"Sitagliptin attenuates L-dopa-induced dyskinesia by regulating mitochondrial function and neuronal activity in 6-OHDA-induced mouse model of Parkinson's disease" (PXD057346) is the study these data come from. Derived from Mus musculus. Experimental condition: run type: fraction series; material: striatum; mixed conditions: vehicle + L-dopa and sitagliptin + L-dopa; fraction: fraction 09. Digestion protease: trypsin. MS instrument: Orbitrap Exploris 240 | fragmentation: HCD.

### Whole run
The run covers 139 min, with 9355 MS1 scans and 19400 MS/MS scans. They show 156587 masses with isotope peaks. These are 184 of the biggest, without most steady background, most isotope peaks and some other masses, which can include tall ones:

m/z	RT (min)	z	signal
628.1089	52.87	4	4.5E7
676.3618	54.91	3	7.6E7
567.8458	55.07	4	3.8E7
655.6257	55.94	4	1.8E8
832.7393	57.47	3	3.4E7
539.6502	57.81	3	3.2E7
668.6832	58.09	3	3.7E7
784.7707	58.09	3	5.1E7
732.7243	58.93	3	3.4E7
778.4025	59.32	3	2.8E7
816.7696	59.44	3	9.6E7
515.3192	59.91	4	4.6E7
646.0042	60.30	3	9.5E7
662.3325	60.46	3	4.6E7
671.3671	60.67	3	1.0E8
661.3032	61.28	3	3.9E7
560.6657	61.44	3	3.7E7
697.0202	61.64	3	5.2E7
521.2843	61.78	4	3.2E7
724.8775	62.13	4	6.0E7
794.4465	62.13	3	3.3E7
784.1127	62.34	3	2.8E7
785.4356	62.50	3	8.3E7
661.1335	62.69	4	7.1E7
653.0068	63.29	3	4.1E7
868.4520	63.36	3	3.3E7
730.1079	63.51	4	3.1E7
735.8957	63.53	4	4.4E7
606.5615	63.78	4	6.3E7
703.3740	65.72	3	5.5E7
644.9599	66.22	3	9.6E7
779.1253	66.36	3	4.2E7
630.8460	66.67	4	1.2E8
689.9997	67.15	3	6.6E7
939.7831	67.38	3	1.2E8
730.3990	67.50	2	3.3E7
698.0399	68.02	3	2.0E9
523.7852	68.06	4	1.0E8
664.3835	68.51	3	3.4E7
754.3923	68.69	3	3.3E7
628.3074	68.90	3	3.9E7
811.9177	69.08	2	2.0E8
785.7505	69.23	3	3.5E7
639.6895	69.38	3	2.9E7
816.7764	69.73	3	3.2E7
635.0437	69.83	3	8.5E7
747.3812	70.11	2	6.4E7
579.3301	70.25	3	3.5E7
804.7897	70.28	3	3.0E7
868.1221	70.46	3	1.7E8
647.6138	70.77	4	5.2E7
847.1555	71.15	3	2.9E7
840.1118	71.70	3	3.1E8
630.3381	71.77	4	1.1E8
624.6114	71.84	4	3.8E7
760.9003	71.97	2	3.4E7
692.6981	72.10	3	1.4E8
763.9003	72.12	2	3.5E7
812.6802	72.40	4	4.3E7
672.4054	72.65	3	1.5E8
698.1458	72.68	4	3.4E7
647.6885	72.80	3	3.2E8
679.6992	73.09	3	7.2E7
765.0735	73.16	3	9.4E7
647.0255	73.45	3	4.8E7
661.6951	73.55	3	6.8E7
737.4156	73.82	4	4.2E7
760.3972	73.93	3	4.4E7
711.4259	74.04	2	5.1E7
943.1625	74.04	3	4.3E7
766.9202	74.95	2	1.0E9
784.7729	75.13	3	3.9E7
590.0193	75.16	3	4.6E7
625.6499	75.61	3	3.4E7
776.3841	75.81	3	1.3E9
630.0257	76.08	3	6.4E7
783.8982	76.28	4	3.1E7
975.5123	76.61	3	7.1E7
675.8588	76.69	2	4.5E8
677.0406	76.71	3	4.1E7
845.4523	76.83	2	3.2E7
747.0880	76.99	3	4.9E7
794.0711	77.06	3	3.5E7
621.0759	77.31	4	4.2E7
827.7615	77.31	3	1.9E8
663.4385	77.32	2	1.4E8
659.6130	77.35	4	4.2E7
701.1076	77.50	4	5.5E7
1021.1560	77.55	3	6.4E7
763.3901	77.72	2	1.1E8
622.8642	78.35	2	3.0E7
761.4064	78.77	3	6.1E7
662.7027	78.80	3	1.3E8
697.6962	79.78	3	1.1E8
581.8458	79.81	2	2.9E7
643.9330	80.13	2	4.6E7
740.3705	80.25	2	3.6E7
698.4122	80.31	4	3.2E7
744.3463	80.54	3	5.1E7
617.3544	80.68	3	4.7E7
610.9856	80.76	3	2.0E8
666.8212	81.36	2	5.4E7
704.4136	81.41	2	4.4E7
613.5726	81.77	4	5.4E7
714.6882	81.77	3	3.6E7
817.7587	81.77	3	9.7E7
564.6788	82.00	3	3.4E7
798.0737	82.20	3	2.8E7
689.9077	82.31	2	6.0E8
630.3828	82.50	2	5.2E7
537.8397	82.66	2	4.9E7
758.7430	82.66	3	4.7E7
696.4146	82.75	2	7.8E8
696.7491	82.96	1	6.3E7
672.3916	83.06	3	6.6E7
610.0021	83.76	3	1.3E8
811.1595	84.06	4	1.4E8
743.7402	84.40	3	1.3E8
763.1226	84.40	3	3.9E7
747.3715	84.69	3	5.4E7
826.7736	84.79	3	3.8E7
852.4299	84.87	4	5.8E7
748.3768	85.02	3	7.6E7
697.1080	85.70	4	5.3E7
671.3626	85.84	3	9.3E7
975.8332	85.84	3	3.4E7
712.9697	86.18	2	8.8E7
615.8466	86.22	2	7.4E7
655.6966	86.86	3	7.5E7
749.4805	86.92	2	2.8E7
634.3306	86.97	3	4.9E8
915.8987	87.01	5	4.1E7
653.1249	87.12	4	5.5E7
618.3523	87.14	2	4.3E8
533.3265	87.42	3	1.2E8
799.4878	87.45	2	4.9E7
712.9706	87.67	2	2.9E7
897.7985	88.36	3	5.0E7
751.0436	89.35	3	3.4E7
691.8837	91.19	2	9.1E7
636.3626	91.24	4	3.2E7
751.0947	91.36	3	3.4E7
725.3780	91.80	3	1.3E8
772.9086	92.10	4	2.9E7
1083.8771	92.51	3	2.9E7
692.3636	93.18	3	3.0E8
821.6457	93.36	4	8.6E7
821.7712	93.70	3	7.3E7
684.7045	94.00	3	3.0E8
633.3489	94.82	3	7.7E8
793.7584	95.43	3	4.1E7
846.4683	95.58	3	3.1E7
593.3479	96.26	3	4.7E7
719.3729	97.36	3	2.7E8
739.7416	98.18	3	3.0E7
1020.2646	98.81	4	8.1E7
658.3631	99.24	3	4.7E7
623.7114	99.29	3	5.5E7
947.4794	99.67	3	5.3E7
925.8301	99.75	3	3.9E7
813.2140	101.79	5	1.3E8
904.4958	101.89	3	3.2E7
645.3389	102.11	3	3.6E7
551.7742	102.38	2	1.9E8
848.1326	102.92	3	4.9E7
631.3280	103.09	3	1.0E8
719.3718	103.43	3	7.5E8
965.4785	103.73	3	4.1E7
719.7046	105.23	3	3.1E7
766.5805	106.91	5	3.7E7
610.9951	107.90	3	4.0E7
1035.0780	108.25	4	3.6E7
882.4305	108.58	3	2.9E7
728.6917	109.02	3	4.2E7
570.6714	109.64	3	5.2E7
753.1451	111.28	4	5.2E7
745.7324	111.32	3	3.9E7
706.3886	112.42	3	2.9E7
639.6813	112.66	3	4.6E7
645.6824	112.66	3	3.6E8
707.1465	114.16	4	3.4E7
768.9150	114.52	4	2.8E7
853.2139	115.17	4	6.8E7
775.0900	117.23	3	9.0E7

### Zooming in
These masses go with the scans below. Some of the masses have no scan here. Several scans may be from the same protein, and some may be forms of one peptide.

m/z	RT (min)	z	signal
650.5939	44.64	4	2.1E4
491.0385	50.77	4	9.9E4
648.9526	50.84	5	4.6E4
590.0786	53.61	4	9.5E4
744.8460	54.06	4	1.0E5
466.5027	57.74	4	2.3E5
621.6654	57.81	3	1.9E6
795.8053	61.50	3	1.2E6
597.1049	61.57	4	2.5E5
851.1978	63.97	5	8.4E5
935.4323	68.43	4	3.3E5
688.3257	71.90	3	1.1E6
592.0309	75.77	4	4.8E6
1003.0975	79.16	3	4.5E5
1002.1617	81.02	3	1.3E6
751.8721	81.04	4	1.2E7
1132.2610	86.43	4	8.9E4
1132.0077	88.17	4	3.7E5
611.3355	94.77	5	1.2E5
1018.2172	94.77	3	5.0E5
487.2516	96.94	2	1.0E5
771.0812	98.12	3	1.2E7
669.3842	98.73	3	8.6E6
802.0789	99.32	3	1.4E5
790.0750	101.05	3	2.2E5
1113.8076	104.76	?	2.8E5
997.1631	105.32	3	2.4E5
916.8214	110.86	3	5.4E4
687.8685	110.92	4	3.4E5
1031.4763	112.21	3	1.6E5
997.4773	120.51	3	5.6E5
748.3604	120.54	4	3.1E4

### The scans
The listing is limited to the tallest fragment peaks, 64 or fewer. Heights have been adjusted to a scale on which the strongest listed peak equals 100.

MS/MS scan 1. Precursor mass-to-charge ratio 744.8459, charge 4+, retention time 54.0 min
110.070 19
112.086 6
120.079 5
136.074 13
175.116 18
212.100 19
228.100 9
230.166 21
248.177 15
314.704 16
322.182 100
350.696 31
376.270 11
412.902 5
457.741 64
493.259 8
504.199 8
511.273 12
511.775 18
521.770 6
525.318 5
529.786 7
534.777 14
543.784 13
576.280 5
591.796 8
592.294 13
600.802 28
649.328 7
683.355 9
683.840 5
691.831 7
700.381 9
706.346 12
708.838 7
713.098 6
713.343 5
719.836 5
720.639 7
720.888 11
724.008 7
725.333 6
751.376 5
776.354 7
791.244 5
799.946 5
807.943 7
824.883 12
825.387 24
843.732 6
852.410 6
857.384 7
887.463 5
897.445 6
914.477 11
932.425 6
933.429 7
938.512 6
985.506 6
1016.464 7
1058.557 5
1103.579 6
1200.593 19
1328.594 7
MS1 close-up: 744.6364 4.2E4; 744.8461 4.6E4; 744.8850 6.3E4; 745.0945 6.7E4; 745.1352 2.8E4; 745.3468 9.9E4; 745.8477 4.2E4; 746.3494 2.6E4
Match: [+229.1629]-RAQDVDATNPNYEIM[+15.9949]C[+57.0215]M[+15.9949]IRDFR
Probability correct: 0.90
Protein: Kinesin-like protein KIF2A (Kif2a, P28740)
What each peak is: 112.086: imm. R-17 | 120.079: imm. F | 136.074: imm. Y | 175.116: y1 | 212.100: NP internal | 230.166: tag ion | 322.182: y2 | 350.696: b4^2 | 457.741: b6^2 | 493.259: b7^2 | 504.199: PNYE internal | 534.777: b8-18^2 | 543.784: b8^2 | 576.280: y4-17 | 591.796: b9-18^2 | 592.294: b9-17^2 | 600.802: b9^2 | 649.328: b10^2 | 683.355: b4-17 | 700.381: b4 | 706.346: b11^2 | 852.410: b13^2 | 897.445: b6-17 | 914.477: b6 | 985.506: b7 | 1200.593: b9

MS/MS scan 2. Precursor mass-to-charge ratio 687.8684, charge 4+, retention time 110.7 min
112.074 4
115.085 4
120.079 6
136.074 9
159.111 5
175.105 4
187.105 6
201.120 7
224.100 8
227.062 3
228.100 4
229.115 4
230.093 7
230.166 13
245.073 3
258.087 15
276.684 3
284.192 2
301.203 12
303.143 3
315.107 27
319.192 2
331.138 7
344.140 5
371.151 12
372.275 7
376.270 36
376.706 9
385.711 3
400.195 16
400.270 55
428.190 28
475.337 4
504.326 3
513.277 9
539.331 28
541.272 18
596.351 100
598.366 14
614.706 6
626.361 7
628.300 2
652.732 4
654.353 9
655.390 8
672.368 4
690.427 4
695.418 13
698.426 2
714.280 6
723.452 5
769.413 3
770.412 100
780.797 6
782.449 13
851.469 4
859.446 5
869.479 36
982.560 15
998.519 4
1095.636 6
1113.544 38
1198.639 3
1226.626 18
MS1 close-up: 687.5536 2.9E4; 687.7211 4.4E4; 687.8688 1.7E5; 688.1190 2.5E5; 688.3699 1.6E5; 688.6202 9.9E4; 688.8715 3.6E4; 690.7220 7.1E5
Match: [+229.1629]-AVPTGDVEDLPC[+57.0215]GLLLSSVGYK[+229.1629]
Probability correct: 0.99
Protein: NADPH:adrenodoxin oxidoreductase, mitochondrial (Fdxr, Q61578)
What each peak is: 136.074: imm. Y | 159.111: SV-28 internal | 187.105: SV internal | 201.120: LS internal | 227.062: ED-18 internal | 229.115: VE internal | 230.093: PC[+57.0215]-28 internal | 230.166: tag ion | 245.073: ED internal | 258.087: PC[+57.0215] internal | 284.192: GLL internal | 301.203: b1 | 315.107: PC[+57.0215]G internal | 331.138: C[+57.0215]GL internal | 344.140: DVE internal | 371.151: PTGD internal | 372.275: a2 | 376.270: y1 | 400.270: b2 | 428.190: LPC[+57.0215]G internal | 539.331: y2 | 541.272: PC[+57.0215]GLL internal | 596.351: y3 | 598.366: b4 | 654.353: PC[+57.0215]GLLL internal | 655.390: b5 | 695.418: y4 | 770.412: b6 | 782.449: y5 | 851.469: b7-18 | 869.479: b7 | 982.560: y7 | 998.519: b8 | 1095.636: y8 | 1113.544: b9 | 1198.639: a10 | 1226.626: b10

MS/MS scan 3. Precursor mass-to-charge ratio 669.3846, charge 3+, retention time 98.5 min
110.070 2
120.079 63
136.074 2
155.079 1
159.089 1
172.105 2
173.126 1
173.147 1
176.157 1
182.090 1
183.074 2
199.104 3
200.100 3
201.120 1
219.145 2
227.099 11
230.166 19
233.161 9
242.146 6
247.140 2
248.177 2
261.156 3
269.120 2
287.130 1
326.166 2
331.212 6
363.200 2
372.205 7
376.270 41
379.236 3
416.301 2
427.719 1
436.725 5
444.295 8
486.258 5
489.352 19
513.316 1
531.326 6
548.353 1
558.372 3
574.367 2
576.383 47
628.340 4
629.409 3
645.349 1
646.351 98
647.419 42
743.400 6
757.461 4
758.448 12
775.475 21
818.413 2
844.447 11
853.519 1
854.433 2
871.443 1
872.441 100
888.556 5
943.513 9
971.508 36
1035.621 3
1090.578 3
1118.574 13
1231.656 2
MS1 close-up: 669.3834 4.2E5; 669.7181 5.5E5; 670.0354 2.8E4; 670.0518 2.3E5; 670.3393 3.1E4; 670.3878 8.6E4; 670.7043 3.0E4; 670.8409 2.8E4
Match: [+229.1629]-TISDPEVFLQASLK[+229.1629]
Probability correct: 0.99
Protein: Rho guanine nucleotide exchange factor 7 (Arhgef7, Q9ES28)
What each peak is: 120.079: imm. F | 172.105: QA-28 internal | 173.126: IS-28 internal | 199.104: PE-28 internal | 200.100: QA internal | 201.120: IS internal | 219.145: VF-28 internal | 227.099: PE internal | 230.166: tag ion | 233.161: FL-28 internal | 242.146: LQ internal | 247.140: VF internal | 261.156: FL internal | 269.120: QAS-18 internal | 287.130: QAS internal | 326.166: PEV internal | 331.212: b1 | 376.270: y1 | 379.236: y5-18^2 | 416.301: a2 | 444.295: b2 | 489.352: y2 | 513.316: b3-18 | 531.326: b3 | 558.372: y3-18 | 576.383: y3 | 628.340: b4-18 | 629.409: y4-18 | 646.351: b4 | 647.419: y4 | 743.400: b5 | 757.461: y5-18 | 758.448: y5-17 | 775.475: y5 | 844.447: a6 | 854.433: b6-18 | 872.441: b6 | 888.556: y6 | 943.513: a7 | 971.508: b7 | 1035.621: y7 | 1090.578: a8 | 1118.574: b8 | 1231.656: b9

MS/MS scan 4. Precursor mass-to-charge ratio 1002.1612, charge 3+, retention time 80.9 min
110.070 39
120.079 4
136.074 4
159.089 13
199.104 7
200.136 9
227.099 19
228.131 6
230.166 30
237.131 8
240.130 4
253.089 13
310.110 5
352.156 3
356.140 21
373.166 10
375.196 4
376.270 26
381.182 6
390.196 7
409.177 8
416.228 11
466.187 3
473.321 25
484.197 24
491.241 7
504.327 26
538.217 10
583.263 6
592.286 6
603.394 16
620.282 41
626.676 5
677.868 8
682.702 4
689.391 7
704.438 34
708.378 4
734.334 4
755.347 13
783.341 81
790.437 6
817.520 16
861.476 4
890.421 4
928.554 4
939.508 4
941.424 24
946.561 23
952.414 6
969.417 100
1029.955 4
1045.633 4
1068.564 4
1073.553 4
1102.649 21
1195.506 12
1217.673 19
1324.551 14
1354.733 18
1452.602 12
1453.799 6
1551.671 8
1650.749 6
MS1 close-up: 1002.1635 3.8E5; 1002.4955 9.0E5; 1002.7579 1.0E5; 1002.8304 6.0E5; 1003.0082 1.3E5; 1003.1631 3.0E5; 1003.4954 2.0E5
Match: [+229.1629]-C[+57.0215]TEYWPEEQVVHDGVEITVQK[+229.1629]
Probability correct: 0.99
Protein: Tyrosine-protein phosphatase non-receptor type 5 (Ptpn5, P54830)
What each peak is: 110.070: imm. H | 136.074: imm. Y | 159.089: imm. W | 199.104: PE-28 internal | 200.136: QV-28 internal | 227.099: PE internal | 228.131: QV internal | 230.166: tag ion | 237.131: VH internal | 253.089: HD internal | 310.110: HDG internal | 352.156: VHD internal | 356.140: PEE internal | 376.270: y1 | 390.196: b1 | 409.177: VHDG internal | 484.197: PEEQ internal | 491.241: b2 | 504.327: y2 | 583.263: PEEQV internal | 592.286: a3 | 603.394: y3 | 620.282: b3 | 677.868: y10^2 | 704.438: y4 | 755.347: a4 | 783.341: b4 | 817.520: y5 | 928.554: y6-18 | 941.424: a5 | 946.561: y6 | 969.417: b5 | 1029.955: b15^2 | 1045.633: y7 | 1102.649: y8 | 1195.506: b7 | 1217.673: y9 | 1324.551: b8 | 1354.733: y10 | 1452.602: b9 | 1453.799: y11 | 1551.671: b10 | 1650.749: b11

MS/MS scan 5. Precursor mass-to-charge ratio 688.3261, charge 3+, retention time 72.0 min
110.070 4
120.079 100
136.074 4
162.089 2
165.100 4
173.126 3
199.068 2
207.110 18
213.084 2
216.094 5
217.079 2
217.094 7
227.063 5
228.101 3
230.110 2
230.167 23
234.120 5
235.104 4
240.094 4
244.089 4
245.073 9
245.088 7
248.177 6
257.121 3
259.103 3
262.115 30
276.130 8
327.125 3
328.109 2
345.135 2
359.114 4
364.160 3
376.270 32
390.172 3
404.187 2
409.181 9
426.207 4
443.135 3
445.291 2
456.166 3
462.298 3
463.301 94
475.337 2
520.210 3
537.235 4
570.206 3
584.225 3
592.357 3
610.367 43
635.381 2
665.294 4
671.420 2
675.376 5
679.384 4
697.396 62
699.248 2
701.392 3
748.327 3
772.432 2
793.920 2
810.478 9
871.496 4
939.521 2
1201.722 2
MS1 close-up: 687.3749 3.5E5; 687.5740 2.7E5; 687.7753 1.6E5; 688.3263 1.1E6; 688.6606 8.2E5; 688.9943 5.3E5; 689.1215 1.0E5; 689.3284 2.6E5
Match: FNFQQTNEDELSFSK[+229.1629]
Probability correct: 0.99
Protein: Rho guanine nucleotide exchange factor 7 (Arhgef7, Q9ES28)
What each peak is: 120.079: imm. F | 207.110: SF-28 internal | 216.094: TN internal | 217.079: ED-28 internal | 217.094: SF-18 internal | 227.063: ED-18 internal | 230.110: QT internal | 230.167: tag ion | 234.120: a2 | 235.104: SF internal | 244.089: NE internal | 245.073: ED internal | 245.088: b2-17 | 257.121: QQ internal | 262.115: b2 | 276.130: FQ internal | 327.125: TNE-18 internal | 345.135: TNE internal | 359.114: NED internal | 376.270: y1 | 390.172: NFQ internal | 404.187: FQQ internal | 409.181: b3 | 445.291: y2-18 | 463.301: y2 | 520.210: b4-17 | 537.235: b4 | 592.357: y3-18 | 610.367: y3 | 665.294: b5 | 679.384: y4-18 | 697.396: y4 | 748.327: b6-18 | 810.478: y5 | 939.521: y6

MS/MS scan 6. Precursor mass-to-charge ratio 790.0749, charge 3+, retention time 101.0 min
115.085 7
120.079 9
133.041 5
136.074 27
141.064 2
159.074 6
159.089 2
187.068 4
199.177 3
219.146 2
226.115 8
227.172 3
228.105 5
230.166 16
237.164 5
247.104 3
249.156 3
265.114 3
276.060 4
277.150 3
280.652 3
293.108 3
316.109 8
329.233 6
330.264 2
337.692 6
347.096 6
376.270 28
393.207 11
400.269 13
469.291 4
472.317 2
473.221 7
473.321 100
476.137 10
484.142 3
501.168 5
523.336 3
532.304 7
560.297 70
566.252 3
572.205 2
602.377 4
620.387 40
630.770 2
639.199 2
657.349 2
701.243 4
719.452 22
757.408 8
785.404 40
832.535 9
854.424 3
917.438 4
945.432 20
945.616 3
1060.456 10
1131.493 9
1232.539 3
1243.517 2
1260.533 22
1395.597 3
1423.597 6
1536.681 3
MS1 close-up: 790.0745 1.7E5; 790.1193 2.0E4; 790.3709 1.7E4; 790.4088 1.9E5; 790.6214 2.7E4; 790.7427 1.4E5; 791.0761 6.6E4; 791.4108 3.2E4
Match: [+229.1629]-VAC[+57.0215]PQC[+57.0215]N[+0.9840]AEYLIVFPK[+229.1629]
Probability correct: 0.99
Protein: E3 ubiquitin-protein ligase MARCHF5 (Marchf5, Q3KNM2)
What each peak is: 120.079: imm. F | 133.041: imm. C(cam) | 136.074: imm. Y | 159.074: N[+0.9840]A-28 internal | 187.068: N[+0.9840]A internal | 199.177: LI-28 internal | 226.115: PQ internal | 227.172: LI internal | 230.166: tag ion | 237.164: y2^2 | 249.156: YL-28 internal | 265.114: EY-28 internal | 276.060: C[+57.0215]N[+0.9840] internal | 277.150: YL internal | 293.108: EY internal | 316.109: N[+0.9840]AE internal | 329.233: b1 | 347.096: C[+57.0215]N[+0.9840]A internal | 376.270: y1 | 400.269: b2 | 473.321: y2 | 476.137: C[+57.0215]N[+0.9840]AE internal | 501.168: PQC[+57.0215]N[+0.9840] internal | 532.304: a3 | 560.297: b3 | 572.205: PQC[+57.0215]N[+0.9840]A internal | 602.377: y3-18 | 620.387: y3 | 657.349: b4 | 701.243: PQC[+57.0215]N[+0.9840]AE internal | 719.452: y4 | 757.408: a5 | 785.404: b5 | 832.535: y5 | 917.438: a6 | 945.432: b6 | 945.616: y6 | 1060.456: b7 | 1131.493: b8 | 1232.539: a9 | 1243.517: b9-17 | 1260.533: b9 | 1395.597: a10 | 1423.597: b10 | 1536.681: b11

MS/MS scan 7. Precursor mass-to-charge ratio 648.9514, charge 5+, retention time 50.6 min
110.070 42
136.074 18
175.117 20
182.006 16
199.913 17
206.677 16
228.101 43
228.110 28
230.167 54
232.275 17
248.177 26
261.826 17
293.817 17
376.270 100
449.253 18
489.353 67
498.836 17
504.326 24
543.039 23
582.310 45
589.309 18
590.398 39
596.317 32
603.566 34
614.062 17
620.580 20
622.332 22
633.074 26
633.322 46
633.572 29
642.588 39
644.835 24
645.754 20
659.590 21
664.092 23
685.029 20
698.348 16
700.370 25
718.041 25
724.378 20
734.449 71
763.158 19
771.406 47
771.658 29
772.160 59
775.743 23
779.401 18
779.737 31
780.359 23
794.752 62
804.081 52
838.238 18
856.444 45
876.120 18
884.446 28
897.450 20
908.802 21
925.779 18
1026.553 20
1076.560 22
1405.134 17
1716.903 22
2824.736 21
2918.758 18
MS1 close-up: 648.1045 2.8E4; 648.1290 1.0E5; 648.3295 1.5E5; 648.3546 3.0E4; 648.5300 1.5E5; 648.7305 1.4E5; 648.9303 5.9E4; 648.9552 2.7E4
Match: unknown

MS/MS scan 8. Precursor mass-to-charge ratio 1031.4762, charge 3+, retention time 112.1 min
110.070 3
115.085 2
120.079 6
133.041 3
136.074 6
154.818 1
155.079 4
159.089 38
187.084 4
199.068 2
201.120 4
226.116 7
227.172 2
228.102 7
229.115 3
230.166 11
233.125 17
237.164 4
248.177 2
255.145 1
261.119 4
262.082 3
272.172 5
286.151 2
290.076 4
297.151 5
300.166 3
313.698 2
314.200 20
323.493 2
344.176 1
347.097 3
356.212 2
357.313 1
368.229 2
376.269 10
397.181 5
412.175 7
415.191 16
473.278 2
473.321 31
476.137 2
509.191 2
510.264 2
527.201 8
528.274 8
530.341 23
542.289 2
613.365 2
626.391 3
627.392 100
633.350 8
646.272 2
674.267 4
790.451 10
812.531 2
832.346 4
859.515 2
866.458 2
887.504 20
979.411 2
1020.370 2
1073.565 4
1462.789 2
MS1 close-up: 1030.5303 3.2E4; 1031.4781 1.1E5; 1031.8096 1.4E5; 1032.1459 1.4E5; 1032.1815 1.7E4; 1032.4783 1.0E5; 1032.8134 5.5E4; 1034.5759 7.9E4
Match: EVWLLETPQADDFWC[+57.0215]EGEPYPGPK[+229.1629]
Probability correct: 0.90
Protein: 2-aminoethanethiol dioxygenase (Ado, Q6PDY2)
What each peak is: 120.079: imm. F | 133.041: imm. C(cam) | 136.074: imm. Y | 155.079: PG internal | 159.089: imm. W | 201.120: a2 | 226.116: PQ internal | 227.172: LL internal | 229.115: b2 | 230.166: tag ion | 233.125: PY-28 internal | 237.164: y2^2 | 261.119: PY internal | 262.082: C[+57.0215]E-28 internal | 272.172: WL-28 internal | 286.151: VW internal | 290.076: C[+57.0215]E internal | 297.151: PQA internal | 300.166: WL internal | 314.200: y4^2 | 344.176: LET internal | 347.097: C[+57.0215]EG internal | 356.212: LLE internal | 376.269: y1 | 397.181: b3-18 | 412.175: PQAD internal | 415.191: b3 | 473.321: y2 | 476.137: C[+57.0215]EGE internal | 510.264: b4-18 | 527.201: PQADD internal | 528.274: b4 | 530.341: y3 | 542.289: WLLE internal | 627.392: y4 | 674.267: PQADDF internal | 790.451: y5 | 887.504: y6 | 1073.565: y8

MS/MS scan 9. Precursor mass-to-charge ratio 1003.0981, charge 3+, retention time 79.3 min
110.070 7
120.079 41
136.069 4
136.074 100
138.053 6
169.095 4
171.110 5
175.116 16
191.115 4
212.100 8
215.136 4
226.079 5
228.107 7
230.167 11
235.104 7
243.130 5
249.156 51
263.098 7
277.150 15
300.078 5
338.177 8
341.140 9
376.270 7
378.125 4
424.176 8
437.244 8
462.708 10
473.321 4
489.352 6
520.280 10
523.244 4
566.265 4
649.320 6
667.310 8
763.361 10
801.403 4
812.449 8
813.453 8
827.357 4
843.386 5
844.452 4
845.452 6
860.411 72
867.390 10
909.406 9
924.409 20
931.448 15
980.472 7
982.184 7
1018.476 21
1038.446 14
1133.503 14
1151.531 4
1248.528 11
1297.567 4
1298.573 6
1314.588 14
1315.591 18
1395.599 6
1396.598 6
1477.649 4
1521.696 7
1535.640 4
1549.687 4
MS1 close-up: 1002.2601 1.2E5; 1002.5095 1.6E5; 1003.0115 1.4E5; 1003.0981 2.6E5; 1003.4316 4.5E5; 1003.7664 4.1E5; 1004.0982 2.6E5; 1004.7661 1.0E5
Match: YLENQTFRFDYAFDDSAPNEM[+15.9949]VYR
Probability correct: 0.90
Protein: Kinesin-like protein KIF2A (Kif2a, P28740)
What each peak is: 120.079: imm. F | 136.074: imm. Y | 169.095: AP internal | 175.116: y1 | 212.100: PN internal | 215.136: LE-28 internal | 235.104: YA internal | 243.130: LE internal | 249.156: a2 | 263.098: FD internal | 277.150: b2 | 338.177: y2 | 341.140: PNE internal | 378.125: FDD internal | 437.244: y3 | 462.708: y7^2 | 520.280: y4-64 | 566.265: y4-18 | 649.320: y5-64 | 763.361: y6-64 | 827.357: y6 | 860.411: y7-64 | 924.409: y7 | 931.448: y8-64 | 1018.476: y9-64 | 1133.503: y10-64 | 1248.528: y11-64 | 1297.567: b10-17 | 1298.573: b10-17 M+1 | 1314.588: b10 | 1315.591: b10 M+1 | 1395.599: y12-64 | 1396.598: y12-64 M+1 | 1477.649: b11

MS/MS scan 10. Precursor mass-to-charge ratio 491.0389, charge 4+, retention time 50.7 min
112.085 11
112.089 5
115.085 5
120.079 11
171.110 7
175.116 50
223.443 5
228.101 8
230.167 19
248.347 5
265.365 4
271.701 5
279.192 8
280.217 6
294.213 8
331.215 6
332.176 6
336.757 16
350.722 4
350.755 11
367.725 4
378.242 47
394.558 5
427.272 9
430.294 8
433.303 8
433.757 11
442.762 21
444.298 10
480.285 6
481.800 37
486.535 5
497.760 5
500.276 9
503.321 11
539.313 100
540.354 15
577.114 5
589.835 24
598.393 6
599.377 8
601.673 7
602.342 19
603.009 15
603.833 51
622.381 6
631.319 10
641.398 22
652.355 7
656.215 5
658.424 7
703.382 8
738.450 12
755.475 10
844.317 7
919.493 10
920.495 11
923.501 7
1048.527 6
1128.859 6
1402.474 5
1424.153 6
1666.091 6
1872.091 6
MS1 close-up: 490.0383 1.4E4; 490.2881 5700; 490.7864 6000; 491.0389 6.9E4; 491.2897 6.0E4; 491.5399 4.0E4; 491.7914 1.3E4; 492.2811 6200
Match: [+229.1629]-K[+229.1629]IFDDEPTIIRR
Probability correct: 0.99
Protein: UMP-CMP kinase 2, mitochondrial (Cmpk2, Q3U5Q7)
What each peak is: 112.085: imm. R-17 | 120.079: imm. F | 175.116: y1 | 230.167: tag ion | 279.192: y4^2 | 294.213: b1^2 | 331.215: y2 | 350.755: b2^2 | 378.242: y6^2 | 427.272: y3-17 | 433.757: y7-18^2 | 442.762: y7^2 | 444.298: y3 | 481.800: b4^2 | 486.535: precursor-18^4 | 500.276: y8^2 | 539.313: b5^2 | 540.354: y4-17 | 603.833: b6^2 | 631.319: y10^2 | 641.398: y5-17 | 652.355: b7^2 | 658.424: y5 | 738.450: y6-17 | 755.475: y6

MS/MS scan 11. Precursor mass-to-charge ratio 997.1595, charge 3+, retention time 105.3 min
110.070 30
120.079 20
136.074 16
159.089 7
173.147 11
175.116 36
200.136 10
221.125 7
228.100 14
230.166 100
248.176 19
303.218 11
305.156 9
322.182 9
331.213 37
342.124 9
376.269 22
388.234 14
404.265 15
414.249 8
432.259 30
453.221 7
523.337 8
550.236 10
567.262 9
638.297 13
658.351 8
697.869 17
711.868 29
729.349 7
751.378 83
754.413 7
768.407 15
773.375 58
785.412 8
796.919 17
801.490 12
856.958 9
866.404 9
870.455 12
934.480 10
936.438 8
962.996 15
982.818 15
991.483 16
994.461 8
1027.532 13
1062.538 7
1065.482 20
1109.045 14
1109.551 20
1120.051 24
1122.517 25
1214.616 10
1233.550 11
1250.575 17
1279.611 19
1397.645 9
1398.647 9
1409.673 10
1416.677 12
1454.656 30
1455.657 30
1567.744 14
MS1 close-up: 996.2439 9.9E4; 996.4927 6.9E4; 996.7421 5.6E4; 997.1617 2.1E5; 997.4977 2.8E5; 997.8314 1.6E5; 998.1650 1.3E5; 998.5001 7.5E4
Match: [+229.1629]-TTPEDYEK[+229.1629]LGFQGAQDLANMFR
Probability correct: 0.99
Protein: NmrA-like family domain-containing protein 1 (Nmral1, Q8K2T1)
What each peak is: 120.079: imm. F | 136.074: imm. Y | 175.116: y1 | 230.166: tag ion | 303.218: a1 | 305.156: y2-17 | 322.182: y2 | 331.213: b1 | 342.124: PED internal | 404.265: a2 | 414.249: b2-18 | 432.259: b2 | 453.221: y3 | 550.236: y4-17 | 567.262: y4 | 638.297: y5 | 658.351: b4 | 711.868: b8^2 | 751.378: y6 | 768.407: b9^2 | 773.375: b5 | 796.919: b10^2 | 866.404: y7 | 870.455: b11^2 | 934.480: b12^2 | 936.438: b6 | 962.996: b13^2 | 991.483: precursor-17^3 | 994.461: y8 | 1062.538: b15^2 | 1065.482: b7 | 1109.045: y17^2 | 1109.551: y17^2 M+1 | 1120.051: b16^2 | 1122.517: y10 | 1233.550: y11-17 | 1250.575: y11 | 1279.611: y20^2 | 1397.645: y12 | 1398.647: y12 M+1 | 1454.656: y13 | 1455.657: y13 M+1 | 1567.744: y14

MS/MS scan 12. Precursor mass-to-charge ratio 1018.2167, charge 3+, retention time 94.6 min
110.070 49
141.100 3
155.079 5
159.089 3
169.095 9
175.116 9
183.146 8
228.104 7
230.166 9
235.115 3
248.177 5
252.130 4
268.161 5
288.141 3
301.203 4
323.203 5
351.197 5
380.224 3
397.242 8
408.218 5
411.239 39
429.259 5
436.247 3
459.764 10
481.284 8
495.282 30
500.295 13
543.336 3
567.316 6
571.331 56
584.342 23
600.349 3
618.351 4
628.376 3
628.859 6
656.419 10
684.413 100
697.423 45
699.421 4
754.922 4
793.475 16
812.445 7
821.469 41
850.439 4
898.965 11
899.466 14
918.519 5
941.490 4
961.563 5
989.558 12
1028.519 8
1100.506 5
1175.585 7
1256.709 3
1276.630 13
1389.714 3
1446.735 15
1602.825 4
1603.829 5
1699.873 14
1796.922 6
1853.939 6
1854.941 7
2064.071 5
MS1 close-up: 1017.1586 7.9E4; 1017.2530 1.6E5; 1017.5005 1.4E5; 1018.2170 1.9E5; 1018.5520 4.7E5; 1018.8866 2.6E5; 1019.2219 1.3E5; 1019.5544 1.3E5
Match: [+229.1629]-AQAALHPAPLGPPGVGLTFSEDIPALQR
Probability correct: 0.99
Protein: Leucine zipper putative tumor suppressor 1 (Lzts1, P60853)
What each peak is: 110.070: imm. H | 141.100: PA-28 internal | 155.079: GP internal | 169.095: PA internal | 175.116: y1 | 230.166: tag ion | 235.115: HP internal | 252.130: GPP internal | 268.161: PLG internal | 301.203: b1 | 351.197: PPGV internal | 408.218: PPGVG internal | 411.239: b6^2 | 429.259: b2 | 436.247: PAPLG internal | 459.764: b7^2 | 495.282: b8^2 | 500.295: b3 | 543.336: a4 | 567.316: y5-17 | 571.331: b4 | 584.342: y5 | 600.349: b10^2 | 628.859: b11^2 | 656.419: a5 | 684.413: b5 | 697.423: y6 | 793.475: a6 | 812.445: y7 | 821.469: b6 | 850.439: y16^2 | 898.965: y17^2 | 899.466: y17^2 M+1 | 918.519: b7 | 941.490: y8 | 961.563: a8 | 989.558: b8 | 1028.519: y9 | 1175.585: y10 | 1256.709: b11 | 1276.630: y11 | 1389.714: y12 | 1446.735: y13 | 1602.825: y15 | 1603.829: y15 M+1 | 1699.873: y16 | 1796.922: y17 | 1853.939: y18 | 1854.941: y18 M+1 | 2064.071: y20

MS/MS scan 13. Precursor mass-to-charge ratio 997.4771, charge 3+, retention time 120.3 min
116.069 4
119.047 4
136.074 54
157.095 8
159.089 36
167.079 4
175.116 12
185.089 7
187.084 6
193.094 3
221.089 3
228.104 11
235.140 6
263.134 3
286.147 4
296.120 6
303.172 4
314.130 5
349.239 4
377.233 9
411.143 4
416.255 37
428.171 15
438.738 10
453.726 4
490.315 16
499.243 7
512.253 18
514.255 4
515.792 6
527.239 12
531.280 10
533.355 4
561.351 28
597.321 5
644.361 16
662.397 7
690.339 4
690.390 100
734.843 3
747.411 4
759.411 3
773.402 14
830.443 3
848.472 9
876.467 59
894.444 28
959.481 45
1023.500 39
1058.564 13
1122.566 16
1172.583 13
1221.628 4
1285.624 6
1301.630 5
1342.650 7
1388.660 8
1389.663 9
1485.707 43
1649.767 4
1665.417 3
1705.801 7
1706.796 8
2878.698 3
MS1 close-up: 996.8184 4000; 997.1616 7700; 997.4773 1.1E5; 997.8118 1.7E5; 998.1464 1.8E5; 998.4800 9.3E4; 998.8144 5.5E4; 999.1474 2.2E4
Match: [+229.1629]-FLAEWM[+15.9949]VYGYPSENVWELDLQR
Probability correct: 0.99
Protein: Pyruvate dehydrogenase phosphatase regulatory subunit, mitochondrial (Pdpr, Q7TSQ8)
What each peak is: 136.074: imm. Y | 157.095: PS-28 internal | 159.089: imm. W | 167.079: PS-18 internal | 175.116: y1 | 185.089: PS internal | 193.094: YG-28 internal | 221.089: YG internal | 235.140: VY-28 internal | 263.134: VY internal | 286.147: y2-17 | 296.120: PSE-18 internal | 303.172: y2 | 314.130: PSE internal | 349.239: a1 | 377.233: b1 | 416.255: y3 | 428.171: PSEN internal | 490.315: b2 | 514.255: y4-17 | 527.239: PSENV internal | 531.280: y4 | 533.355: a3 | 561.351: b3 | 644.361: y5 | 662.397: a4 | 690.390: b4 | 734.843: y12-17^2 | 773.402: y6 | 848.472: a5 | 876.467: b5 | 959.481: y7 | 1023.500: b6 | 1058.564: b7-64 | 1122.566: b7 | 1172.583: y9 | 1221.628: b8-64 | 1285.624: b8 | 1301.630: y10 | 1342.650: b9 | 1388.660: y11 | 1389.663: y11 M+1 | 1485.707: y12 | 1705.801: y14 | 1706.796: y14 M+1

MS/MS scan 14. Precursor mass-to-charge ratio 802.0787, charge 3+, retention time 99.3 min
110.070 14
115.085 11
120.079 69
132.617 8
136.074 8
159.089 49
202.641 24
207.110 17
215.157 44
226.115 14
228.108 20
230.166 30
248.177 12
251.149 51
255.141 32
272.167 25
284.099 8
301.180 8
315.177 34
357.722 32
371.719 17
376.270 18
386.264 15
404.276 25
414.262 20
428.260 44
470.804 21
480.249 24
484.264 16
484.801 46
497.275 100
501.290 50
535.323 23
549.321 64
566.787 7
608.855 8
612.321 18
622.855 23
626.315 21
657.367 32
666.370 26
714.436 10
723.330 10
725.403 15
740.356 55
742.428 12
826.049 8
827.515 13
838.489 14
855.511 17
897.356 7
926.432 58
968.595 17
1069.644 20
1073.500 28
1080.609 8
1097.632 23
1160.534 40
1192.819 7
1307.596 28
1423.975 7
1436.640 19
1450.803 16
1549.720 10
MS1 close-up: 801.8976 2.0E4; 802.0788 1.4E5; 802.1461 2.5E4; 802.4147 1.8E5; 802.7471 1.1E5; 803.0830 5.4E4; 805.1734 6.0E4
Match: [+229.1629]-RN[+0.9840]QLLLEFSFWNEPQPR
Probability correct: 0.99
Protein: Protein NipSnap homolog 1 (Nipsnap1, O55125)
What each peak is: 120.079: imm. F | 159.089: imm. W | 226.115: PQ internal | 230.166: tag ion | 251.149: b2^2 | 255.141: y2-17 | 272.167: y2 | 315.177: b3^2 | 371.719: b4^2 | 386.264: b1 | 428.260: b5^2 | 480.249: y4-17 | 484.264: b2-17 | 484.801: b6^2 | 497.275: y4 | 501.290: b2 | 549.321: b7^2 | 612.321: b3-17 | 622.855: b8^2 | 626.315: y5 | 657.367: b9-18^2 | 666.370: b9^2 | 714.436: a4 | 723.330: y6-17 | 725.403: b4-17 | 740.356: y6 | 742.428: b4 | 827.515: a5 | 838.489: b5-17 | 855.511: b5 | 926.432: y7 | 968.595: b6 | 1069.644: a7 | 1073.500: y8 | 1080.609: b7-17 | 1097.632: b7 | 1160.534: y9 | 1307.596: y10 | 1436.640: y11 | 1549.720: y12

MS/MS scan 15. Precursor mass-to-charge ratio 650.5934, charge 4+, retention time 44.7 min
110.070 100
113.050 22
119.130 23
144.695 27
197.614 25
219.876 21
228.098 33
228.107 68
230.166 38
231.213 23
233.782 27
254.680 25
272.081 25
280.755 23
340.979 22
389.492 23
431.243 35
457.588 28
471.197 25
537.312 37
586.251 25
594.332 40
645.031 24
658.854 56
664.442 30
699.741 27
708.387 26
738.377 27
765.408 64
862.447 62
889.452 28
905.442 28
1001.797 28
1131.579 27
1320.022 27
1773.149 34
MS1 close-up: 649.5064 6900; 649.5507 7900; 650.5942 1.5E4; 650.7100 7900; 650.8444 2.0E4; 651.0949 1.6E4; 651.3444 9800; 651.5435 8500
Match: [+229.1629]-GLDSNK[+229.1629]NEVNHAAERVTTSV
Probability correct: 0.90
Protein: Leucine-rich repeat-containing protein 1 (Lrrc1, Q80VQ1)
What each peak is: 110.070: imm. H | 230.166: tag ion | 537.312: b6^2 | 594.332: b7^2 | 658.854: b8^2 | 708.387: b9^2 | 765.408: b10^2 | 862.447: y8

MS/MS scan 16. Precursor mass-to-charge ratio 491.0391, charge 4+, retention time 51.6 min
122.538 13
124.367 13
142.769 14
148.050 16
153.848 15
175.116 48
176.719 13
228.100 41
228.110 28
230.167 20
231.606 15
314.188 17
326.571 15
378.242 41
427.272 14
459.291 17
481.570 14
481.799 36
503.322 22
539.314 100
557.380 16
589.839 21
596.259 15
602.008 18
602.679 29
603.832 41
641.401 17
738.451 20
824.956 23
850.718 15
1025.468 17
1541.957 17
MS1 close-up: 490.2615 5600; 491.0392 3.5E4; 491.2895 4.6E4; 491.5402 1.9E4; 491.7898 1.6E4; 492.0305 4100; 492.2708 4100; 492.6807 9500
The same precursor as scan 10. Shared peaks include scan 10's b4^2, b5^2, b6^2, y1 and y6^2.
Match: [+229.1629]-K[+229.1629]IFDDEPTIIRR
Probability correct: 0.90
Protein: UMP-CMP kinase 2, mitochondrial (Cmpk2, Q3U5Q7)
What each peak is: 175.116: y1 | 230.167: tag ion | 314.188: y2-17 | 378.242: y6^2 | 427.272: y3-17 | 481.799: b4^2 | 539.314: b5^2 | 557.380: y4 | 603.832: b6^2 | 641.401: y5-17 | 738.451: y6-17

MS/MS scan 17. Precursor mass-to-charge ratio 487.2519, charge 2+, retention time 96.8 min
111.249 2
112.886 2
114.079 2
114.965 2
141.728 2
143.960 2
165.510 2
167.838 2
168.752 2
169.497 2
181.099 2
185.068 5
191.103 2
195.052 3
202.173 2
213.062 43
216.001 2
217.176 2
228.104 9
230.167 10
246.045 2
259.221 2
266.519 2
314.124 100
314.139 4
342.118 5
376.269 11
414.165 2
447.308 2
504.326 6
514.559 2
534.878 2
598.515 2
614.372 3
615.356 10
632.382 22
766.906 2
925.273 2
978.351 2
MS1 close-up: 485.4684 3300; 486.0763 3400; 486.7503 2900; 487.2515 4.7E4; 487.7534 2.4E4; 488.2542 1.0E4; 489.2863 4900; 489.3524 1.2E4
Match: unassigned

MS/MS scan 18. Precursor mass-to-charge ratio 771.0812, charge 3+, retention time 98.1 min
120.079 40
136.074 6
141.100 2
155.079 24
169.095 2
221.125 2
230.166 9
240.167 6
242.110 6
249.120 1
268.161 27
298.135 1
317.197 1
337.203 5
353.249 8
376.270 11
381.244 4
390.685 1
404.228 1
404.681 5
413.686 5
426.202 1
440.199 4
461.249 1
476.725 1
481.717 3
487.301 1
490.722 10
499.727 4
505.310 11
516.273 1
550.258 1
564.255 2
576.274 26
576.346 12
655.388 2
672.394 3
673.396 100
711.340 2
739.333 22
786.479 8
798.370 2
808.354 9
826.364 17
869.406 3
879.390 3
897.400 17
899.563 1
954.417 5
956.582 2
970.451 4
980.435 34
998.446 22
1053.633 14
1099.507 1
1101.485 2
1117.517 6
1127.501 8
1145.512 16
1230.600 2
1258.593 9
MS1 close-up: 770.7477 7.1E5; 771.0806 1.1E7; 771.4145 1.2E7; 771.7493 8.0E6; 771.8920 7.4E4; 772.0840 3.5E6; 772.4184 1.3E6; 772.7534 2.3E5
Match: [+229.1629]-SSGDYSATFLPGLIPAEK[+229.1629]
Probability correct: 0.99
Protein: Deubiquitinating protein VCPIP1 (Vcpip1, Q8CDG3)
What each peak is: 120.079: imm. F | 136.074: imm. Y | 141.100: PA-28 internal | 155.079: PG internal | 169.095: PA internal | 221.125: TF-28 internal | 230.166: tag ion | 249.120: TF internal | 268.161: LPG internal | 298.135: PAE internal | 317.197: b1 | 337.203: y4^2 | 376.270: y1 | 381.244: LPGL internal | 404.228: b2 | 461.249: b3 | 487.301: y2-18 | 505.310: y2 | 576.274: b4 | 576.346: y3 | 655.388: y4-18 | 673.396: y4 | 711.340: a5 | 739.333: b5 | 786.479: y5 | 798.370: a6 | 808.354: b6-18 | 826.364: b6 | 869.406: a7 | 879.390: b7-18 | 897.400: b7 | 899.563: y6 | 956.582: y7 | 970.451: a8 | 980.435: b8-18 | 998.446: b8 | 1053.633: y8 | 1117.517: a9 | 1127.501: b9-18 | 1145.512: b9 | 1230.600: a10 | 1258.593: b10

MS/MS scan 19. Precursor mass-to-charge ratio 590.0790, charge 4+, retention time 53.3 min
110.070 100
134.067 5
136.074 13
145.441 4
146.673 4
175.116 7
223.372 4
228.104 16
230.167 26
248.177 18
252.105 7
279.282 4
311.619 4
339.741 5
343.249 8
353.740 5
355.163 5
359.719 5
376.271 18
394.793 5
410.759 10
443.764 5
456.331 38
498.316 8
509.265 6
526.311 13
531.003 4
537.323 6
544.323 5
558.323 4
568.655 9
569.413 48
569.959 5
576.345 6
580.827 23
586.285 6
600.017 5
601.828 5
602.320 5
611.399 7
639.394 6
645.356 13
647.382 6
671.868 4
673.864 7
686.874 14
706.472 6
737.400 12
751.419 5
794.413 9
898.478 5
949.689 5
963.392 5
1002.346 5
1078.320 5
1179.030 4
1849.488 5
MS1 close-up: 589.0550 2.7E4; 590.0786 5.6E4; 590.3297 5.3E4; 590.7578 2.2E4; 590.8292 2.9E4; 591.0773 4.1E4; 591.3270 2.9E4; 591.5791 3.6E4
Match: [+229.1629]-IILHNTM[+15.9949]ESLLERGEK[+229.1629]
Probability correct: 0.99
Protein: Synaptobrevin homolog YKT6 (Ykt6, Q9CQW1)
What each peak is: 110.070: imm. H | 230.167: tag ion | 252.105: HN internal | 343.249: b1 | 353.740: b4^2 | 359.719: y4^2 | 376.271: y1 | 410.759: b5^2 | 456.331: b2 | 537.323: y7^2 | 544.323: y3-18 | 569.413: b3 | 645.356: y9^2 | 706.472: b4 | 898.478: b13^2

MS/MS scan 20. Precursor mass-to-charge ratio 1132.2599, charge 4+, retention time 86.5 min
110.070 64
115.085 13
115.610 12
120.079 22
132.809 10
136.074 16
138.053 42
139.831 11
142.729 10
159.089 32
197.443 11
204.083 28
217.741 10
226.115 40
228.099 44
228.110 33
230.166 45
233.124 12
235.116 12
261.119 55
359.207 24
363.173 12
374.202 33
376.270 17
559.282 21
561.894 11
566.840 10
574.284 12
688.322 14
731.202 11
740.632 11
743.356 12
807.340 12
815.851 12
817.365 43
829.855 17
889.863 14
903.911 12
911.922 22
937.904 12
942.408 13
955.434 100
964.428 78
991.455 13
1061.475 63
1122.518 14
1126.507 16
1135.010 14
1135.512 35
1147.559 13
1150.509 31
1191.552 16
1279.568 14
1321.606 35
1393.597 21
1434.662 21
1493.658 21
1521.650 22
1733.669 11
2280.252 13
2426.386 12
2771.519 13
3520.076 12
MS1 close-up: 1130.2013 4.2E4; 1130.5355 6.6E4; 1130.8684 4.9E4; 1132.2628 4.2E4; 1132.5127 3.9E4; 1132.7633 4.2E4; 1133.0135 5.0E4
Match: [+229.1629]-EAEEEFWQ[+0.9840]NQHPQPYIFPDSPGGTSFERYEC[+57.0215]YK[+229.1629] at M+1
Probability correct: 0.85
Could also be: anything else, probability 0.15
Protein: NADH dehydrogenase [ubiquinone] 1 beta subcomplex subunit 9 (Ndufb9, Q9CQJ8)
What each peak is: 110.070: imm. H | 120.079: imm. F | 136.074: imm. Y | 159.089: imm. W | 226.115: PQ internal | 230.166: tag ion | 233.124: PY-28 internal | 235.116: HP internal | 261.119: PY internal | 359.207: b1 | 363.173: QHP internal | 374.202: PYI internal | 376.270: y1 | 559.282: b3 | 574.284: y6^2 | 688.322: b4 | 817.365: b5 | 829.855: b11^2 | 911.922: y13^2 | 942.408: b13^2 | 955.434: y14^2 | 964.428: b6 | 991.455: y5 | 1061.475: y16^2 | 1122.518: a7 | 1135.010: y17^2 | 1135.512: y17^2 M+1 | 1147.559: y6 | 1150.509: b7 | 1191.552: y18^2 | 1321.606: y20^2 | 1393.597: b9 | 1493.658: y9-17 | 1521.650: b10

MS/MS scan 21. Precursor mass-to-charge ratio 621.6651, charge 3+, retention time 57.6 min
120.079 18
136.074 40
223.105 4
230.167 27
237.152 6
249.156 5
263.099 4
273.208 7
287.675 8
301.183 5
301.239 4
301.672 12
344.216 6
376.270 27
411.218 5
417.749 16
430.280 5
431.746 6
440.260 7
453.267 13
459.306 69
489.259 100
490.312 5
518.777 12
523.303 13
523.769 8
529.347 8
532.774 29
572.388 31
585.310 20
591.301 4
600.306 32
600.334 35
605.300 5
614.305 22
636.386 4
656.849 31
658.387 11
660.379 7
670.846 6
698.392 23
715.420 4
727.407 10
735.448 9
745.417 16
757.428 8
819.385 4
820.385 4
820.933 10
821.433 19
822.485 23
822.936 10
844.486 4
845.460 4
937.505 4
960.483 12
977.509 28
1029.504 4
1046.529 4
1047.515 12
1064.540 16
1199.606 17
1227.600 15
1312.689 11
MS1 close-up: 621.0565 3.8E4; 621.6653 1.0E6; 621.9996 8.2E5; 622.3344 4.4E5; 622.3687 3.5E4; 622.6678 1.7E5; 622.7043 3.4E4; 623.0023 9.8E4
Match: [+229.1629]-SREIFDSYIM[+15.9949]K[+229.1629]
Probability correct: 0.99
Protein: Beta-adrenergic receptor kinase 1 (Grk2, Q99MK8)
What each peak is: 120.079: imm. F | 136.074: imm. Y | 230.167: tag ion | 237.152: b2^2 | 263.099: FD internal | 301.672: b3^2 | 376.270: y1 | 431.746: b5^2 | 459.306: y2-64 | 489.259: b6^2 | 523.303: y2 | 523.769: b7-18^2 | 532.774: b7^2 | 572.388: y3-64 | 585.310: b3-17 | 600.334: precursor-64^3 | 605.300: b8-18^2 | 614.305: b8^2 | 636.386: y3 | 670.846: b9^2 | 698.392: b4-17 | 715.420: b4 | 735.448: y4-64 | 822.485: y5-64 | 845.460: b5-17 | 937.505: y6-64 | 960.483: b6-17 | 977.509: b6 | 1046.529: b7-18 | 1047.515: b7-17 | 1064.540: b7 | 1199.606: a8 | 1227.600: b8

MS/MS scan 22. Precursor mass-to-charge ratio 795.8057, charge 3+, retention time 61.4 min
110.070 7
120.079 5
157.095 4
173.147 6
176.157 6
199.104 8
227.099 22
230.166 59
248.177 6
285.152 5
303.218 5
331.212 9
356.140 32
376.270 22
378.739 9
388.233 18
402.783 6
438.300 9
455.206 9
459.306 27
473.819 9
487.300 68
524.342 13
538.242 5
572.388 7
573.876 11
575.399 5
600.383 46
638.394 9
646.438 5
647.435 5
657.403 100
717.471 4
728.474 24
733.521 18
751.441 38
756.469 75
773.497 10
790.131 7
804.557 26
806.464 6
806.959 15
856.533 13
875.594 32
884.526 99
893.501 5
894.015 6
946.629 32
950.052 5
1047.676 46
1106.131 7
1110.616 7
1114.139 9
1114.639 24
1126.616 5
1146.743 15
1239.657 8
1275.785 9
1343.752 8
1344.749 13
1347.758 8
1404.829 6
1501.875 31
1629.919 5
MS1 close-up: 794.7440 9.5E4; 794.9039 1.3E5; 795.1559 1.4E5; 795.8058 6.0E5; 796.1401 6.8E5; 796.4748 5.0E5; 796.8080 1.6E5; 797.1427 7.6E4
Match: [+229.1629]-TGVIGVQPEEVTAAAK[+229.1629]K[+229.1629]
Probability correct: 0.99
Protein: Deubiquitinating protein VCPIP1 (Vcpip1, Q8CDG3)
What each peak is: 157.095: GV internal | 199.104: PE-28 internal | 227.099: PE internal | 230.166: tag ion | 285.152: GVQ internal | 303.218: a1 | 331.212: b1 | 356.140: PEE internal | 376.270: y1 | 388.233: b2 | 402.783: y3^2 | 438.300: y4^2 | 455.206: PEEV internal | 459.306: a3 | 473.819: y5^2 | 487.300: b3 | 524.342: y6^2 | 572.388: a4 | 573.876: y7^2 | 600.383: b4 | 638.394: y8^2 | 657.403: b5 | 728.474: a6 | 733.521: y2 | 751.441: y10^2 | 756.469: b6 | 790.131: precursor-17^3 | 804.557: y3 | 806.464: y11-18^2 | 806.959: y11-17^2 | 856.533: a7 | 875.594: y4 | 884.526: b7 | 946.629: y5 | 950.052: y14^2 | 1047.676: y6 | 1110.616: b9 | 1146.743: y7 | 1239.657: b10 | 1275.785: y8 | 1404.829: y9 | 1501.875: y10 | 1629.919: y11

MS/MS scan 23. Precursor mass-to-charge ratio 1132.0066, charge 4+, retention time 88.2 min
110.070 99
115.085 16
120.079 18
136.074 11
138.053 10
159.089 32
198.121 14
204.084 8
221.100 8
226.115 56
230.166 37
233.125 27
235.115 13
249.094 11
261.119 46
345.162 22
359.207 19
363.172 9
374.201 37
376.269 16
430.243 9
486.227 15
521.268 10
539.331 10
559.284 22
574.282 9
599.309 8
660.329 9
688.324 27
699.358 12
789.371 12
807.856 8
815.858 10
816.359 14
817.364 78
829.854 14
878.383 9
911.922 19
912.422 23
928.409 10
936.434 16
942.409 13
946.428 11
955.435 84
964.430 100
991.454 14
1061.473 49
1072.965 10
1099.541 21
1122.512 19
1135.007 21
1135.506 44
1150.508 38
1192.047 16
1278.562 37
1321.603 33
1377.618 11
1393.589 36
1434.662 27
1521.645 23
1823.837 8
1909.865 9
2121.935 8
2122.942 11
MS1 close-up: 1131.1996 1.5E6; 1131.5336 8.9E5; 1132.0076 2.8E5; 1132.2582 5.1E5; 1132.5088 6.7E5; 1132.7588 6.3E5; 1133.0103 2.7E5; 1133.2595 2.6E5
Match: [+229.1629]-EAEEEFWQN[+0.9840]QHPQPYIFPDSPGGTSFERYEC[+57.0215]YK[+229.1629]
Probability correct: 0.85
Could also be: [+229.1629]-EAEEEFWQNQ[+0.9840]HPQPYIFPDSPGGTSFERYEC[+57.0215]YK[+229.1629], probability 0.10
Protein: NADH dehydrogenase [ubiquinone] 1 beta subcomplex subunit 9 (Ndufb9, Q9CQJ8)
What each peak is under the best match: 110.070: imm. H | 120.079: imm. F | 136.074: imm. Y | 159.089: imm. W | 198.121: PQ-28 internal | 226.115: PQ internal | 230.166: tag ion | 233.125: PY-28 internal | 235.115: HP internal | 261.119: PY internal | 359.207: b1 | 363.172: QHP internal | 374.201: PYI internal | 376.269: y1 | 430.243: b2 | 486.227: PQPY internal | 521.268: PYIF internal | 539.331: y2 | 559.284: b3 | 574.282: y6^2 | 599.309: PQPYI internal | 660.329: a4 | 688.324: b4 | 699.358: y3 | 789.371: a5 | 817.364: b5 | 829.854: b11^2 | 878.383: b12^2 | 911.922: y13^2 | 912.422: y13^2 M+1 | 936.434: a6 | 942.409: b13^2 | 946.428: b6-18 | 955.435: y14^2 | 964.430: b6 | 991.454: y5 | 1061.473: y16^2 | 1122.512: a7 | 1135.007: y17^2 | 1135.506: y17^2 M+1 | 1150.508: b7 | 1278.562: b8 | 1321.603: y20^2 | 1393.589: b9 | 1521.645: b10 | 1909.865: y14 | 2121.935: y16 | 2122.942: y16 M+1

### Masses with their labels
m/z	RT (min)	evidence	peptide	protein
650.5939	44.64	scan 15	[+229.1629]-GLDSNK[+229.1629]NEVNHAAERVTTSV	Lrrc1
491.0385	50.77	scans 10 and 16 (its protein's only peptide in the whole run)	[+229.1629]-K[+229.1629]IFDDEPTIIRR	Cmpk2 (rests on one peptide)
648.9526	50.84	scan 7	not assigned	-
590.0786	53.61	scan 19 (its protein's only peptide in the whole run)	[+229.1629]-IILHNTM[+15.9949]ESLLERGEK[+229.1629]	Ykt6 (rests on one peptide)
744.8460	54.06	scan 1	[+229.1629]-RAQDVDATNPNYEIM[+15.9949]C[+57.0215]M[+15.9949]IRDFR	Kif2a
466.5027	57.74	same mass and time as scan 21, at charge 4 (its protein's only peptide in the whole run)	[+229.1629]-SREIFDSYIM[+15.9949]K[+229.1629]	Grk2 (rests on one peptide)
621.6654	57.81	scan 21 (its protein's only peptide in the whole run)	[+229.1629]-SREIFDSYIM[+15.9949]K[+229.1629]	Grk2 (rests on one peptide)
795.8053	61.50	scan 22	[+229.1629]-TGVIGVQPEEVTAAAK[+229.1629]K[+229.1629]	Vcpip1
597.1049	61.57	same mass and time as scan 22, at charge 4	[+229.1629]-TGVIGVQPEEVTAAAK[+229.1629]K[+229.1629]	Vcpip1
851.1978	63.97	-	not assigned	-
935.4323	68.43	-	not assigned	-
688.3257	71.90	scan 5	FNFQQTNEDELSFSK[+229.1629]	Arhgef7
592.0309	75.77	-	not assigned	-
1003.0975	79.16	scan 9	YLENQTFRFDYAFDDSAPNEM[+15.9949]VYR	Kif2a
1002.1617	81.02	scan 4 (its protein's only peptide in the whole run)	[+229.1629]-C[+57.0215]TEYWPEEQVVHDGVEITVQK[+229.1629]	Ptpn5 (rests on one peptide)
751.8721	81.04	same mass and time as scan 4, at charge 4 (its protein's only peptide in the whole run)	[+229.1629]-C[+57.0215]TEYWPEEQVVHDGVEITVQK[+229.1629]	Ptpn5 (rests on one peptide)
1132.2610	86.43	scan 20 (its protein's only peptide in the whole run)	[+229.1629]-EAEEEFWQ[+0.9840]NQHPQPYIFPDSPGGTSFERYEC[+57.0215]YK[+229.1629] at M+1	Ndufb9 (rests on one peptide)
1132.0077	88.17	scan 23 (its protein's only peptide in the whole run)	[+229.1629]-EAEEEFWQN[+0.9840]QHPQPYIFPDSPGGTSFERYEC[+57.0215]YK[+229.1629] (site uncertain)	Ndufb9 (rests on one peptide)
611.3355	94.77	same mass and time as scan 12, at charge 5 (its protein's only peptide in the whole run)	[+229.1629]-AQAALHPAPLGPPGVGLTFSEDIPALQR	Lzts1 (rests on one peptide)
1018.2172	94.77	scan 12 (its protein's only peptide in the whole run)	[+229.1629]-AQAALHPAPLGPPGVGLTFSEDIPALQR	Lzts1 (rests on one peptide)
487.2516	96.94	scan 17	not assigned	-
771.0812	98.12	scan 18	[+229.1629]-SSGDYSATFLPGLIPAEK[+229.1629]	Vcpip1
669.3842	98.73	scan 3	[+229.1629]-TISDPEVFLQASLK[+229.1629]	Arhgef7
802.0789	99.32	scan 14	[+229.1629]-RN[+0.9840]QLLLEFSFWNEPQPR	Nipsnap1
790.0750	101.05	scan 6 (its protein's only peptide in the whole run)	[+229.1629]-VAC[+57.0215]PQC[+57.0215]N[+0.9840]AEYLIVFPK[+229.1629]	Marchf5 (rests on one peptide)
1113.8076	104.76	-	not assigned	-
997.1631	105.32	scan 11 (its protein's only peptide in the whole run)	[+229.1629]-TTPEDYEK[+229.1629]LGFQGAQDLANMFR	Nmral1 (rests on one peptide)
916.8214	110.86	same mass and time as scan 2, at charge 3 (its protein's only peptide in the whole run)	[+229.1629]-AVPTGDVEDLPC[+57.0215]GLLLSSVGYK[+229.1629]	Fdxr (rests on one peptide)
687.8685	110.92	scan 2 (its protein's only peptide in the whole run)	[+229.1629]-AVPTGDVEDLPC[+57.0215]GLLLSSVGYK[+229.1629]	Fdxr (rests on one peptide)
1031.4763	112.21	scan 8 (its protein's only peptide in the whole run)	EVWLLETPQADDFWC[+57.0215]EGEPYPGPK[+229.1629]	Ado (rests on one peptide)
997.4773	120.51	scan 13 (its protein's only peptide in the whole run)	[+229.1629]-FLAEWM[+15.9949]VYGYPSENVWELDLQR	Pdpr (rests on one peptide)
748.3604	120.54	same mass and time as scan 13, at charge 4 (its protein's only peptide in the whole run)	[+229.1629]-FLAEWM[+15.9949]VYGYPSENVWELDLQR	Pdpr (rests on one peptide)

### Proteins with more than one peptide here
- Scans 1 and 9: 2 peptides of Kinesin-like protein KIF2A (Kif2a, P28740). These scans cover residues 183-204 and 267-290 of its 705 residues.
- Scans 3 and 5: 2 peptides of Rho guanine nucleotide exchange factor 7 (Arhgef7, Q9ES28). These scans cover residues 23-36 and 172-186 of its 862 residues.
- Scans 18 and 22: 2 peptides of Deubiquitinating protein VCPIP1 (Vcpip1, Q8CDG3). These scans cover residues 313-330 and 442-458 of its 1220 residues.